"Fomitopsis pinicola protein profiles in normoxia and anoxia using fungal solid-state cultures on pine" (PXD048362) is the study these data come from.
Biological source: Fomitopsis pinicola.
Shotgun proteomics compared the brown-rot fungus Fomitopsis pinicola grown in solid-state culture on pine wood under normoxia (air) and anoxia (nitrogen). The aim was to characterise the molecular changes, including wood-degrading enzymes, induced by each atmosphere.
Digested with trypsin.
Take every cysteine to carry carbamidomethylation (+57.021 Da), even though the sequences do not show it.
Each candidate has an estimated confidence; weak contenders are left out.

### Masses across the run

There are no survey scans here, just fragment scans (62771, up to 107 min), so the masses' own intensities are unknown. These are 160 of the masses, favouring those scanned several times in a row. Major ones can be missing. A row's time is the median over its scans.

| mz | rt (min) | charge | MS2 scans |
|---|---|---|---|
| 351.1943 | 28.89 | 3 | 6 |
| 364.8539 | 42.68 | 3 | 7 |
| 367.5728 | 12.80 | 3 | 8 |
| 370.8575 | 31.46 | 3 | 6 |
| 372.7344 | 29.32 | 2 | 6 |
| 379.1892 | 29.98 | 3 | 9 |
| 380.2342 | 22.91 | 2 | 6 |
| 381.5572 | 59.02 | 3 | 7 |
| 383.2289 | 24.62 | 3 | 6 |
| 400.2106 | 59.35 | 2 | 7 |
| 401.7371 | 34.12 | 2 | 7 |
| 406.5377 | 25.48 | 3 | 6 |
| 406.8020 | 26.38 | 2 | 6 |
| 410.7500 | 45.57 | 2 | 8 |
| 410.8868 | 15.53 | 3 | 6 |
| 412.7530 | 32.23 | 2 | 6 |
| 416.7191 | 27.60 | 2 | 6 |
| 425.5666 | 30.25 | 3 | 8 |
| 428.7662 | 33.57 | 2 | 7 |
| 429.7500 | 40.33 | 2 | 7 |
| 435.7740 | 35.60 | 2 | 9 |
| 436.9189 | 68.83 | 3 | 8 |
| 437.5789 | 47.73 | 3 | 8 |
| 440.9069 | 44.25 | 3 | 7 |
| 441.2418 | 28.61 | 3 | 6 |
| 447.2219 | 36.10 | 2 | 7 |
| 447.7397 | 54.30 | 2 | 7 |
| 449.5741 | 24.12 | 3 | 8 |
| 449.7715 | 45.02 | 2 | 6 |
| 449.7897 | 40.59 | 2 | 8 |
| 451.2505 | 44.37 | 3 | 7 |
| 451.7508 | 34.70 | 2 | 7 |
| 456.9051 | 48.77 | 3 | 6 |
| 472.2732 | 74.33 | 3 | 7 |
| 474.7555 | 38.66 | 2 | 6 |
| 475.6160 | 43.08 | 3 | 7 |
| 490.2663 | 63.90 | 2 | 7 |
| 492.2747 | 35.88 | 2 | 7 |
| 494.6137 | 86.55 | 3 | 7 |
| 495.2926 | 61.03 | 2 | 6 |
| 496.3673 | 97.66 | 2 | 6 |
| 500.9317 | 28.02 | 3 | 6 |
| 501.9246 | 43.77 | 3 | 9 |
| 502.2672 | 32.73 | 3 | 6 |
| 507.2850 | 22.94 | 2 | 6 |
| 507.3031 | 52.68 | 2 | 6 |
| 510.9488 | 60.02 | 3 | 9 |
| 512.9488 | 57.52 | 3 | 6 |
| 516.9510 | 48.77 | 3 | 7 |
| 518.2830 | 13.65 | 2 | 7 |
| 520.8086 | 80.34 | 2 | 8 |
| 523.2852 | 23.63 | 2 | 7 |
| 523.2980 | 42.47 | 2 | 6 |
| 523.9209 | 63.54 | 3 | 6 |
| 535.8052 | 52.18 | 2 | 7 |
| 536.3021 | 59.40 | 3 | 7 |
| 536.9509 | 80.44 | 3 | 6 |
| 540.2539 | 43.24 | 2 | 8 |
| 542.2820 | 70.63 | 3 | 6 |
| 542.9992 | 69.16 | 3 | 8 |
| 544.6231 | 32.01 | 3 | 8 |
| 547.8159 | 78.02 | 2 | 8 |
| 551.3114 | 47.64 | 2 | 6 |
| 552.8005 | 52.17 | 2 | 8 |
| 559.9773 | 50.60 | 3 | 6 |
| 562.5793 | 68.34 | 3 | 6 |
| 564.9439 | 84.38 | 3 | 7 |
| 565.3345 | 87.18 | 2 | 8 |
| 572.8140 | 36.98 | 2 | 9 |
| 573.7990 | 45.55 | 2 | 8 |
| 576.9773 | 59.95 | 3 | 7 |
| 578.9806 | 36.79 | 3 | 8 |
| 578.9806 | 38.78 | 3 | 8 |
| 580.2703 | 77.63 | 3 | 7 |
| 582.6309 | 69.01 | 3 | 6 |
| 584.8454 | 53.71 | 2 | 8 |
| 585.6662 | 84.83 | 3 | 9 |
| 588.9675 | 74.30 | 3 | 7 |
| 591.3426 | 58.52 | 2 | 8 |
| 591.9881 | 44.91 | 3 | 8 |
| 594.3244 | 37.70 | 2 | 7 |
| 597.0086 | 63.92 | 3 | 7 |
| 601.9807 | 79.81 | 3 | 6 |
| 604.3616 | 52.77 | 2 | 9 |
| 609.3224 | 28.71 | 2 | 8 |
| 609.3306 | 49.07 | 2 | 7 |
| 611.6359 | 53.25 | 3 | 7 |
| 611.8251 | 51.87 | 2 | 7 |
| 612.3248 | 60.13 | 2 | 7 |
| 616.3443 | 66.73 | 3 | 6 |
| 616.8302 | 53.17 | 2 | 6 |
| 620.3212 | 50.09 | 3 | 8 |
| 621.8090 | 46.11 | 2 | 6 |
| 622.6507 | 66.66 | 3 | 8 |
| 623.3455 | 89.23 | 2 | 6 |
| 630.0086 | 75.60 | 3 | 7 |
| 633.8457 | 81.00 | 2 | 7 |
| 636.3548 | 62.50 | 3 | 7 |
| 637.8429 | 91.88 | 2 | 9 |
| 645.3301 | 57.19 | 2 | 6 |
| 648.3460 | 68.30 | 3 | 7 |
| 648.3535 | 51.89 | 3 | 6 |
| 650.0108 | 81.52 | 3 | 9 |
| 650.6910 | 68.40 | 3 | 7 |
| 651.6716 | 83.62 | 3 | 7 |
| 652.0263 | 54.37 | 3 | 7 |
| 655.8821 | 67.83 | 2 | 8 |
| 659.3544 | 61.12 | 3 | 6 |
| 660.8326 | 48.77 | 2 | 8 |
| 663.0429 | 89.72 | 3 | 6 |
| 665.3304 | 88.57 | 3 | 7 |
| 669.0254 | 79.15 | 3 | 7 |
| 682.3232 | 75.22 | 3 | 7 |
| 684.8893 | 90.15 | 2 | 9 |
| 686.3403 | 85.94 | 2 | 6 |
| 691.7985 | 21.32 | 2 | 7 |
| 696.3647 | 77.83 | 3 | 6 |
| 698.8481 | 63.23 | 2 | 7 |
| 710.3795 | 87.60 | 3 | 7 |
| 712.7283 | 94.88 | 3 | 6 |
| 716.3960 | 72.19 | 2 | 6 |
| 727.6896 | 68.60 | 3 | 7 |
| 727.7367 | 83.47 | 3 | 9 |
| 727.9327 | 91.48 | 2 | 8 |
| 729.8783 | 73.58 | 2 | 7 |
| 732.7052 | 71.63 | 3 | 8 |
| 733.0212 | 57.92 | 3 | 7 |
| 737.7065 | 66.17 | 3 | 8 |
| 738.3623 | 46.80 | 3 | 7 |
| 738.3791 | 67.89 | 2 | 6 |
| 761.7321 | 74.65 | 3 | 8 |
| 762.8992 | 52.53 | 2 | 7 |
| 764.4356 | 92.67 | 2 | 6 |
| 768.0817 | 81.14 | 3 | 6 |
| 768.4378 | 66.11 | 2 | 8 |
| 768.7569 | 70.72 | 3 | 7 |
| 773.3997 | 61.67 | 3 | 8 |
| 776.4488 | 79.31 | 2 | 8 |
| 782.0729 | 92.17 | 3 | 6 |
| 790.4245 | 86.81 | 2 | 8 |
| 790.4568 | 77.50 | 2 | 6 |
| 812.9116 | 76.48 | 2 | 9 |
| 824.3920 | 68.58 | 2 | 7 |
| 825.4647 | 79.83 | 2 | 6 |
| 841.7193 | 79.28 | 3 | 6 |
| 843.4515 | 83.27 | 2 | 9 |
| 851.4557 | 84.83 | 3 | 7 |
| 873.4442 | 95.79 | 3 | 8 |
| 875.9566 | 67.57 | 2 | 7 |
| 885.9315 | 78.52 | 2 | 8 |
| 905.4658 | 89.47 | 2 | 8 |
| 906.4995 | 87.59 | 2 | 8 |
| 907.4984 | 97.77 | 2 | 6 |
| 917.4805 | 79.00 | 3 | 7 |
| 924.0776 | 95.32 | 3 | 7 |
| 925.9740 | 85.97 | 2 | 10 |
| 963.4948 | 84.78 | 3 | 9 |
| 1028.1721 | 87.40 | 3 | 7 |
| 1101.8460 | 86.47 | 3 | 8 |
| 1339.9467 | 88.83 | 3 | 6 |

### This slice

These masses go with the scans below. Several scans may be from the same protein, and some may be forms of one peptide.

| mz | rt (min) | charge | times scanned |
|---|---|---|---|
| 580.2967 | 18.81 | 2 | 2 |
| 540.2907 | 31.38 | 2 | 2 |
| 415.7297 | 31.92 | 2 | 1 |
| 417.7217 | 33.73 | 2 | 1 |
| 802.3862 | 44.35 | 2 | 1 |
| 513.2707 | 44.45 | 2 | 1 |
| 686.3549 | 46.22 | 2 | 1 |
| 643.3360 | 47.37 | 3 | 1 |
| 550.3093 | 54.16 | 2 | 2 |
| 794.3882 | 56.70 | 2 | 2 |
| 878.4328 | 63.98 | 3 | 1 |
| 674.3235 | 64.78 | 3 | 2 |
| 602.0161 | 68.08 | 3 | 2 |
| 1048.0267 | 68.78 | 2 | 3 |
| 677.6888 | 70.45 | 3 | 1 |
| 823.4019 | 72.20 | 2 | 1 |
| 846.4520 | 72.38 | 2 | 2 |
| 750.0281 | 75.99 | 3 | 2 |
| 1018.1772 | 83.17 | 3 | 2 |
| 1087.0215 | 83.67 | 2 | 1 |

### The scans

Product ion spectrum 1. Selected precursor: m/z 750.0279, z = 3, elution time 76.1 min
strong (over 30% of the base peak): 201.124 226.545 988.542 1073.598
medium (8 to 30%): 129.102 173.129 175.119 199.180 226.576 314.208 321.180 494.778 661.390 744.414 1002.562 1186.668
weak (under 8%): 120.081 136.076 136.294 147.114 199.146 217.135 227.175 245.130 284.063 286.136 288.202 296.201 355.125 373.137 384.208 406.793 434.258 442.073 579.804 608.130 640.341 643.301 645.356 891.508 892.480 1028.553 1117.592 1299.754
Best candidate: HFVMQQSGESEPFVDEILR, 0.99
Source protein: Importin N-terminal domain-containing protein (DAEQUDRAFT_727274, A0A165Q6F5, Daedalea quercina)
Peak labels: 120.081 is imm. F; 175.119 is y1; 288.202 is y2; 384.208 is b3; 494.778 is y8++; 643.301 is b5; 645.356 is y5; 744.414 is y6; 891.508 is y7; 988.542 is y8; 1117.592 is y9
Probable co-eluting peptide: SIILANNINLLSSK (2+, m/z 750.44): 147.114 is y1; 201.124 is b2; 314.208 is b3; 321.180 is y3; 434.258 is y4; 661.390 is y6; 1002.562 is y9; 1073.598 is y10

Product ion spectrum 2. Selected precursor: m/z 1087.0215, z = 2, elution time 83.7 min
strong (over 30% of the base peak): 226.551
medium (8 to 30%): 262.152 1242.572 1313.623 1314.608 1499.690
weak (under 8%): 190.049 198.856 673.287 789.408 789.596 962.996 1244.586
Best candidate: LVGGEAFWAPNAVTYGYDSR, 0.60
Source protein: Glutamine synthetase (FOMPIDRAFT_1056087, S8DIF7, Fomitopsis schrenkii), if the peptide is right
Peak labels: 262.152 is y2; 1242.572 is y11; 1313.623 is y12; 1499.690 is y13

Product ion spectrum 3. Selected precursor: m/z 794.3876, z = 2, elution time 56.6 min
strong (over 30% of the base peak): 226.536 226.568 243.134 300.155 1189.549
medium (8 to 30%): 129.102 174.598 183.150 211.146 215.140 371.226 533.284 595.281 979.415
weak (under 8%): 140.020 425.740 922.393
Best candidate: LEGVPLGMEEETQR, 0.90
Source protein: Activator of Hsp90 ATPase AHSA1-like N-terminal domain-containing protein (FOMPIDRAFT_1125222, S8E1A7, Fomitopsis schrenkii)
Peak labels: 183.150 is internal PL-CO; 211.146 is internal PL; 215.140 is a2; 243.134 is b2; 300.155 is b3; 595.281 is y10++; 922.393 is y7; 979.415 is y8; 1189.549 is y10

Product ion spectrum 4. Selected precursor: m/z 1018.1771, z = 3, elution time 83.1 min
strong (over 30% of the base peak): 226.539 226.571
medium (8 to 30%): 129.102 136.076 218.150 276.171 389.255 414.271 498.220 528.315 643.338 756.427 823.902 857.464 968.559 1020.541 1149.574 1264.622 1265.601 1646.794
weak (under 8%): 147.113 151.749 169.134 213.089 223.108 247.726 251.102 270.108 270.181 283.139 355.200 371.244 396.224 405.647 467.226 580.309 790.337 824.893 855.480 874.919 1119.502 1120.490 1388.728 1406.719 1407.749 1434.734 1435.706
Best candidate: FKLPSPNAISYSTPDGLDEYTLDNPVAK, 0.99
Source protein: Dolichyl-diphosphooligosaccharide--protein glycosyltransferase subunit 1 (FOMPIDRAFT_1022267, S8FR41, Fomitopsis schrenkii)
Peak labels: 129.102 is y1-H2O; 136.076 is imm. Y; 147.113 is y1; 213.089 is internal PD; 218.150 is y2; 223.108 is internal SY-CO; 251.102 is internal SY; 270.108 is internal PDG; 276.171 is b2; 283.139 is internal PNA; 371.244 is b3-H2O; 389.255 is b3; 396.224 is internal PNAI; 414.271 is y4; 467.226 is internal PSPNA; 498.220 is internal PDGLD; 528.315 is y5; 580.309 is internal PSPNAI; 643.338 is y6; 756.427 is y7; 823.902 is y15++; 855.480 is b8; 857.464 is y8; 968.559 is b9; 1020.541 is y9; 1149.574 is y10; 1264.622 is y11; 1388.728 is b13-H2O; 1406.719 is b13; 1646.794 is y15

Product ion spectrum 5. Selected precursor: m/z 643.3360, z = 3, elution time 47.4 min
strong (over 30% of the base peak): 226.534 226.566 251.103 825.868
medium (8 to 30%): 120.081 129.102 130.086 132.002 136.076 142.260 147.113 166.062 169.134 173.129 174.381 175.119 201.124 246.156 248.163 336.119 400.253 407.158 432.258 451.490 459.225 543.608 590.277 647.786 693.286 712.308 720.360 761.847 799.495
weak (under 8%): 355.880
Best candidate: VTVHYNYDHPVLEITK, 0.90
Source protein: Dolichyl-diphosphooligosaccharide--protein glycosyltransferase subunit 1 (FOMPIDRAFT_1022267, S8FR41, Fomitopsis schrenkii)
Peak labels: 129.102 is y1-H2O; 130.086 is y1-NH3; 136.076 is imm. Y; 147.113 is y1; 173.129 is a2; 201.124 is b2; 248.163 is y2; 400.253 is y7++; 543.608 is y13+++; 799.495 is y7

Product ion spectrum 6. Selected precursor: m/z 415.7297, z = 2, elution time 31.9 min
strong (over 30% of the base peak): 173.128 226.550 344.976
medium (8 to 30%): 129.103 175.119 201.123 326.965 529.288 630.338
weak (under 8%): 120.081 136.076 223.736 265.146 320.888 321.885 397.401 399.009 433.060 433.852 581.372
Best candidate: TVTPWAR, 0.30
Source protein: Activator of Hsp90 ATPase AHSA1-like N-terminal domain-containing protein (FOMPIDRAFT_1125222, S8E1A7, Fomitopsis schrenkii), if the peptide is right
Peak labels: 173.128 is a2; 175.119 is y1; 201.123 is b2; 265.146 is y4++; 529.288 is y4; 630.338 is y5

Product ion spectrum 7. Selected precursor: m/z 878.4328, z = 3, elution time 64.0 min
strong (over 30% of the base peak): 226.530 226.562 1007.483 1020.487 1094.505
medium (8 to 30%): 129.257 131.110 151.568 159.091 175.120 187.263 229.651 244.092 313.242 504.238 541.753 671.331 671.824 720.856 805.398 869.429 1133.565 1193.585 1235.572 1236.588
Best candidate: DGQALKHDTDLFVVSPYETNVER, 0.60
Source protein: Dolichyl-diphosphooligosaccharide--protein glycosyltransferase subunit 1 (FOMPIDRAFT_1022267, S8FR41, Fomitopsis schrenkii), if the peptide is right
Peak labels: 175.120 is y1; 504.238 is y8++; 671.331 is b12++; 720.856 is b13++; 805.398 is b15-NH3++; 1007.483 is y8; 1094.505 is y9; 1193.585 is y10

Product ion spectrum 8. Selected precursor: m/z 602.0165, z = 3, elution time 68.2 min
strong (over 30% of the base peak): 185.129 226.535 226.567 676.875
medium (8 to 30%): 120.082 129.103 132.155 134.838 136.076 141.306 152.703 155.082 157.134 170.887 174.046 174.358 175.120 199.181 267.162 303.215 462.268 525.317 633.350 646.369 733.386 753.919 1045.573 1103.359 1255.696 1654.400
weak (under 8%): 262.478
Best candidate: LALPGPPIAQLSVEDKR, 0.99
Source protein: Glutamine synthetase (FOMPIDRAFT_1056087, S8DIF7, Fomitopsis schrenkii)
Peak labels: 157.134 is a2; 175.120 is y1; 185.129 is b2; 303.215 is y2; 676.875 is y12++; 733.386 is y6; 753.919 is y14++; 1045.573 is y9; 1255.696 is y11

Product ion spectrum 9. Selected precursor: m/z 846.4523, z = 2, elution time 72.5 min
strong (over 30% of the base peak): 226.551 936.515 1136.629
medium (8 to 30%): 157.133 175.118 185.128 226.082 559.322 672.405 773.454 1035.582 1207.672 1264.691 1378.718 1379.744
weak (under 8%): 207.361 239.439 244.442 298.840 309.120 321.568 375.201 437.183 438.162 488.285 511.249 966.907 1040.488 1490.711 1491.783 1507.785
Best candidate: ALENGATVYTLALAER, 0.99
Source protein: Dolichyl-diphosphooligosaccharide--protein glycosyltransferase subunit 1 (FOMPIDRAFT_1022267, S8FR41, Fomitopsis schrenkii)
Peak labels: 157.133 is a2; 175.118 is y1; 185.128 is b2; 375.201 is y3; 488.285 is y4; 559.322 is y5; 672.405 is y6; 773.454 is y7; 936.515 is y8; 1035.582 is y9; 1136.629 is y10; 1207.672 is y11; 1264.691 is y12; 1378.718 is y13; 1507.785 is y14

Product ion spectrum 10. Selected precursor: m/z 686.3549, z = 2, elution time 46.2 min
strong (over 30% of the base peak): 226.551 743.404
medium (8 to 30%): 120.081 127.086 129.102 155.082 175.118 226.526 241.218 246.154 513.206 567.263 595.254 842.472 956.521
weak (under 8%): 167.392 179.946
Best candidate: GPFNNVPVTAEAR, 0.99
Source protein: Dolichyl-diphosphooligosaccharide--protein glycosyltransferase subunit 1 (FOMPIDRAFT_1022267, S8FR41, Fomitopsis schrenkii)
Peak labels: 120.081 is imm. F; 127.086 is a2; 155.082 is b2; 175.118 is y1; 246.154 is y2; 513.206 is b5-NH3; 743.404 is y7; 842.472 is y8; 956.521 is y9

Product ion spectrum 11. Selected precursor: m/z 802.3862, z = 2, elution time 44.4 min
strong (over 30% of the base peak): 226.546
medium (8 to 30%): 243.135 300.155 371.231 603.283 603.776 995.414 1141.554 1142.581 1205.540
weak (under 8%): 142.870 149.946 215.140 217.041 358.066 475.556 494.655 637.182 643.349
Relative to scan 3, the neutral mass is about 16.00 Da heavier. Recurring here: scan 3's b2 and b3. Moved by the same mass, divided by the ion's charge: that scan's y8 to 995.414, y10 to 1205.540, y10++ to 603.283.
Best candidate: LEGVPLGM[+15.9949]EEETQR, 0.90
Source protein: Activator of Hsp90 ATPase AHSA1-like N-terminal domain-containing protein (FOMPIDRAFT_1125222, S8E1A7, Fomitopsis schrenkii)
Peak labels: 215.140 is a2; 243.135 is b2; 300.155 is b3; 603.283 is y10++; 995.414 is y8; 1141.554 is y10-CH4SO; 1205.540 is y10

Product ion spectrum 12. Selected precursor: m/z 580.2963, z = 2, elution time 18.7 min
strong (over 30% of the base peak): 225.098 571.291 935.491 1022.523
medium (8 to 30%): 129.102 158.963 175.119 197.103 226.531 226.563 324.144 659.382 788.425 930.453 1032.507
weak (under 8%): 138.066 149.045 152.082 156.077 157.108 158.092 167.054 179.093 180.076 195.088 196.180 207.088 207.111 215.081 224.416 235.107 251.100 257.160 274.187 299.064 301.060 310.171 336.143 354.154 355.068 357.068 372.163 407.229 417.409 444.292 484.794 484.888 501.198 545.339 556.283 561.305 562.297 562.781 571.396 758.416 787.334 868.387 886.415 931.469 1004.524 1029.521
Best candidate: HSFENTAVVR, 0.99
Source protein: Dolichyl-diphosphooligosaccharide--protein glycosyltransferase subunit 1 (FOMPIDRAFT_1022267, S8FR41, Fomitopsis schrenkii)
Peak labels: 157.108 is y1-H2O; 158.092 is y1-NH3; 175.119 is y1; 197.103 is a2; 207.088 is b2-H2O; 207.111 is internal SF-CO; 225.098 is b2; 235.107 is internal SF; 257.160 is y2-NH3; 274.187 is y2; 354.154 is b3-H2O; 372.163 is b3; 444.292 is y4; 545.339 is y5; 571.291 is prec-H2O++; 659.382 is y6; 787.334 is b7; 788.425 is y7; 868.387 is b8-H2O; 935.491 is y8; 1022.523 is y9

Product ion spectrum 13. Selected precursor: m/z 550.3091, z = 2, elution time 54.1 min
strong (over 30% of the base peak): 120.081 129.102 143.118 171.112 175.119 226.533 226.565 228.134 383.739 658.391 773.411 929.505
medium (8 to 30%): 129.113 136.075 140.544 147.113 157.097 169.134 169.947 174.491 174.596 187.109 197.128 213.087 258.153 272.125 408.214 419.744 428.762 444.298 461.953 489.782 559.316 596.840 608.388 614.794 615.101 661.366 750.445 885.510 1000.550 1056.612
Best candidate: VAGVDVDGVLR, 0.99
Source protein: Glutamine synthetase (FOMPIDRAFT_1056087, S8DIF7, Fomitopsis schrenkii)
Peak labels: 129.113 is imm. R; 143.118 is a2; 171.112 is b2; 175.119 is y1; 228.134 is b3; 272.125 is internal GVD; 444.298 is y4; 559.316 is y5; 658.391 is y6; 773.411 is y7; 929.505 is y9; 1000.550 is y10

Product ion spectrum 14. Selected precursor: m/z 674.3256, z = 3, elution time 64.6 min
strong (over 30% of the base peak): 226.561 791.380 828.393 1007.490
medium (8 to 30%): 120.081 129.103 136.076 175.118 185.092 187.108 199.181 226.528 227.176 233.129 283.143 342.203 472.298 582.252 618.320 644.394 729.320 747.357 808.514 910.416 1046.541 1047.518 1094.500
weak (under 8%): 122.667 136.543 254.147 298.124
Best candidate: HDTDLFVVSPYETNVER, 0.99
Source protein: Dolichyl-diphosphooligosaccharide--protein glycosyltransferase subunit 1 (FOMPIDRAFT_1022267, S8FR41, Fomitopsis schrenkii)
Peak labels: 120.081 is imm. F; 136.076 is imm. Y; 175.118 is y1; 582.252 is b5; 618.320 is y5; 729.320 is b6; 747.357 is y6; 828.393 is b7; 910.416 is y7; 1007.490 is y8; 1094.500 is y9

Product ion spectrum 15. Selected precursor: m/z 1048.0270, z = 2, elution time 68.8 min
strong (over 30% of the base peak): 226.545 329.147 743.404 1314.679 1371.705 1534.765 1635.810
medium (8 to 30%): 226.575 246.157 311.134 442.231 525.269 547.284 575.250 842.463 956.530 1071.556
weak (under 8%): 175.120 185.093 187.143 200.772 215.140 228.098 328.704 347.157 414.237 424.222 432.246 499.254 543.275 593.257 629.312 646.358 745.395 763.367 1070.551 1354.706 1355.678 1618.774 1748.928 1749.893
Compared with scan 10, this peptide measures about 723.34 Da heavier. Shared peaks include scan 10's y1, y2, y7, y8 and y9.
Best candidate: SGTTITYGPFNNVPVTAEAR, 0.99
Source protein: Dolichyl-diphosphooligosaccharide--protein glycosyltransferase subunit 1 (FOMPIDRAFT_1022267, S8FR41, Fomitopsis schrenkii)
Peak labels: 175.120 is y1; 187.143 is internal TI-CO; 215.140 is internal TI; 228.098 is b3-H2O; 246.157 is y2; 329.147 is b4-H2O; 347.157 is b4; 442.231 is b5-H2O; 543.275 is b6-H2O; 547.284 is y5; 646.358 is y6; 743.404 is y7; 763.367 is b8-H2O; 842.463 is y8; 956.530 is y9; 1070.551 is y10; 1314.679 is y12; 1371.705 is y13; 1534.765 is y14; 1618.774 is y15-NH3; 1635.810 is y15

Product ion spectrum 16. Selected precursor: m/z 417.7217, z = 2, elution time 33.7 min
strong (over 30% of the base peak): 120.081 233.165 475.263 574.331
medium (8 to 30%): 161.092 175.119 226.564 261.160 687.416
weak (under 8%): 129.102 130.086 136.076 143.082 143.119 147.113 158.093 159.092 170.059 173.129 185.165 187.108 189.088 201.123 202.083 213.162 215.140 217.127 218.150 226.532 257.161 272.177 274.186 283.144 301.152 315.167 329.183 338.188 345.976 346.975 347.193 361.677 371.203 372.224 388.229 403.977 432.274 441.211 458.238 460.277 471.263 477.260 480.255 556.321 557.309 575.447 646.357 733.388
Best candidate: TSWLEAK, 0.90
Source protein: Dolichyl-diphosphooligosaccharide--protein glycosyltransferase subunit 1 (FOMPIDRAFT_1022267, S8FR41, Fomitopsis schrenkii)
Peak labels: 129.102 is y1-H2O; 130.086 is y1-NH3; 147.113 is y1; 159.092 is imm. W; 161.092 is a2; 189.088 is b2; 201.123 is y2-NH3; 218.150 is y2; 315.167 is y5-NH3++; 329.183 is y3-H2O; 347.193 is y3; 460.277 is y4; 646.357 is y5; 733.388 is y6
Probable co-eluting peptide: FLVSNVR (2+, m/z 417.75): 175.119 is y1; 261.160 is b2; 274.186 is y2; 388.229 is y3; 475.263 is y4; 574.331 is y5; 687.416 is y6

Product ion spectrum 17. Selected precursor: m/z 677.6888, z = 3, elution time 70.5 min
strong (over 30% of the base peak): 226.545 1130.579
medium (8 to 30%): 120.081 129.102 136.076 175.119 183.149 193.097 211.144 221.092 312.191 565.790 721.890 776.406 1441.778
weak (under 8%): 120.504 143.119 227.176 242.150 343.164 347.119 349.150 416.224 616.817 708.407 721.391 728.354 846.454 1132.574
Best candidate: GYAGLQPLTPGMHGYSLLR, 0.90
Source protein: Glutamine synthetase (FOMPIDRAFT_1056087, S8DIF7, Fomitopsis schrenkii)
Peak labels: 136.076 is imm. Y; 175.119 is y1; 183.149 is internal PL-CO; 193.097 is a2; 211.144 is internal PL; 221.092 is b2; 227.176 is internal LL; 242.150 is internal LQ; 312.191 is internal PLT; 349.150 is b4; 565.790 is y10++; 708.407 is y6; 721.391 is y13++; 721.890 is y13++ isotope; 776.406 is y14-H2O++; 1130.579 is y10; 1441.778 is y13

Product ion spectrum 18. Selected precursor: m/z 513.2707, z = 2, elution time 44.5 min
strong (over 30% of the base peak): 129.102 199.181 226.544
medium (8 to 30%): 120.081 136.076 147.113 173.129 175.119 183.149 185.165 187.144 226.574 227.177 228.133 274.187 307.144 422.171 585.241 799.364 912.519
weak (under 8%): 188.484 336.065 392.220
Best candidate: LITIYDCK, 0.99
Source protein: Activator of Hsp90 ATPase AHSA1-like N-terminal domain-containing protein (FOMPIDRAFT_1125222, S8E1A7, Fomitopsis schrenkii)
Peak labels: 129.102 is y1-H2O; 136.076 is imm. Y; 147.113 is y1; 199.181 is a2; 227.177 is b2; 307.144 is y2; 422.171 is y3; 585.241 is y4; 799.364 is y6

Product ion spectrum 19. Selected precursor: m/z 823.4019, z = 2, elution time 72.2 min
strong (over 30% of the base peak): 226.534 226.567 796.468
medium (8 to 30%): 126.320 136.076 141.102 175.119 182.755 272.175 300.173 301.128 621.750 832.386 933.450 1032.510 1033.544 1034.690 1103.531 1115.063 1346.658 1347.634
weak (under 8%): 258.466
Best candidate: LWNEAVTNWEVER, 0.99
Source protein: Glutamine synthetase (FOMPIDRAFT_1056087, S8DIF7, Fomitopsis schrenkii)
Peak labels: 175.119 is y1; 272.175 is a2; 300.173 is b2; 832.386 is y6; 933.450 is y7; 1032.510 is y8; 1103.531 is y9; 1346.658 is y11

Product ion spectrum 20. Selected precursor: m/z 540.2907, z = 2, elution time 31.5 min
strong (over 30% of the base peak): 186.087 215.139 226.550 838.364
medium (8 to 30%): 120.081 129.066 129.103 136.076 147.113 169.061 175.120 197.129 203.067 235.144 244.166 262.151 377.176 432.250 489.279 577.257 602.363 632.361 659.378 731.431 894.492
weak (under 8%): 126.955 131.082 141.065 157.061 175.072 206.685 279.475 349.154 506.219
Best candidate: GQYVSLTSPK, 0.99
Source protein: Activator of Hsp90 ATPase AHSA1-like N-terminal domain-containing protein (FOMPIDRAFT_1125222, S8E1A7, Fomitopsis schrenkii)
Peak labels: 129.103 is y1-H2O; 136.076 is imm. Y; 147.113 is y1; 169.061 is b2-NH3; 186.087 is b2; 244.166 is y2; 349.154 is b3; 432.250 is y4; 632.361 is y6; 731.431 is y7; 894.492 is y8

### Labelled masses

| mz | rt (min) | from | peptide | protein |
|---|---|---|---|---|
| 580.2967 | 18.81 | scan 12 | HSFENTAVVR | Dolichyl-diphosphooligosaccharide--protein glycosyltransferase subunit 1 (S8FR41) |
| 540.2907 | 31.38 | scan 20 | GQYVSLTSPK | Activator of Hsp90 ATPase AHSA1-like N-terminal domain-containing protein (S8E1A7) |
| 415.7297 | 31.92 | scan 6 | TVTPWAR (only a guess) | Activator of Hsp90 ATPase AHSA1-like N-terminal domain-containing protein (S8E1A7), if the peptide is right |
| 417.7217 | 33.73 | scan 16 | TSWLEAK | Dolichyl-diphosphooligosaccharide--protein glycosyltransferase subunit 1 (S8FR41) |
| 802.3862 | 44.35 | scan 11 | LEGVPLGM[+15.9949]EEETQR | Activator of Hsp90 ATPase AHSA1-like N-terminal domain-containing protein (S8E1A7) |
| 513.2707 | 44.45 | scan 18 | LITIYDCK | Activator of Hsp90 ATPase AHSA1-like N-terminal domain-containing protein (S8E1A7) |
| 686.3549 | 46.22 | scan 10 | GPFNNVPVTAEAR | Dolichyl-diphosphooligosaccharide--protein glycosyltransferase subunit 1 (S8FR41) |
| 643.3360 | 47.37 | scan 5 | VTVHYNYDHPVLEITK | Dolichyl-diphosphooligosaccharide--protein glycosyltransferase subunit 1 (S8FR41) |
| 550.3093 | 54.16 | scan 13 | VAGVDVDGVLR | Glutamine synthetase (S8DIF7) |
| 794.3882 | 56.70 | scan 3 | LEGVPLGMEEETQR | Activator of Hsp90 ATPase AHSA1-like N-terminal domain-containing protein (S8E1A7) |
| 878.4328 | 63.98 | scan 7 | DGQALKHDTDLFVVSPYETNVER (uncertain) | Dolichyl-diphosphooligosaccharide--protein glycosyltransferase subunit 1 (S8FR41), if the peptide is right |
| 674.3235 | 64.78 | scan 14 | HDTDLFVVSPYETNVER | Dolichyl-diphosphooligosaccharide--protein glycosyltransferase subunit 1 (S8FR41) |
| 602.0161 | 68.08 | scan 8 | LALPGPPIAQLSVEDKR | Glutamine synthetase (S8DIF7) |
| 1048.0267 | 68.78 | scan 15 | SGTTITYGPFNNVPVTAEAR | Dolichyl-diphosphooligosaccharide--protein glycosyltransferase subunit 1 (S8FR41) |
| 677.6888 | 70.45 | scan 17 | GYAGLQPLTPGMHGYSLLR | Glutamine synthetase (S8DIF7) |
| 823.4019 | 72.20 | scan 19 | LWNEAVTNWEVER | Glutamine synthetase (S8DIF7) |
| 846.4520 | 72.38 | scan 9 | ALENGATVYTLALAER | Dolichyl-diphosphooligosaccharide--protein glycosyltransferase subunit 1 (S8FR41) |
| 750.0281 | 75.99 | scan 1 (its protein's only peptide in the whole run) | HFVMQQSGESEPFVDEILR | Importin N-terminal domain-containing protein (A0A165Q6F5) (rests on one peptide) |
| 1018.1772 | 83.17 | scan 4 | FKLPSPNAISYSTPDGLDEYTLDNPVAK | Dolichyl-diphosphooligosaccharide--protein glycosyltransferase subunit 1 (S8FR41) |
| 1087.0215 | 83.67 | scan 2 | LVGGEAFWAPNAVTYGYDSR (uncertain) | Glutamine synthetase (S8DIF7), if the peptide is right |

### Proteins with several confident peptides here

- Scans 3, 11, 18 and 20: 3 peptides of Activator of Hsp90 ATPase AHSA1-like N-terminal domain-containing protein (FOMPIDRAFT_1125222, S8E1A7, Fomitopsis schrenkii). These scans cover residues 61-68, 251-260 and 298-311 of its 316 residues. Scan 6 may belong here too.
- Scans 4, 5, 9, 10, 12, 14, 15 and 16: 8 peptides of Dolichyl-diphosphooligosaccharide--protein glycosyltransferase subunit 1 (FOMPIDRAFT_1022267, S8FR41, Fomitopsis schrenkii). These scans cover residues 25-34, 53-68, 73-79, 146-162, 165-212 and 221-236 of its 482 residues. Scan 7 may belong here too.
- Scans 8, 13, 17 and 19: 4 peptides of Glutamine synthetase (FOMPIDRAFT_1056087, S8DIF7, Fomitopsis schrenkii). These scans cover residues 29-39, 167-185, 405-421 and 470-482 of its 487 residues. Scan 2 may belong here too.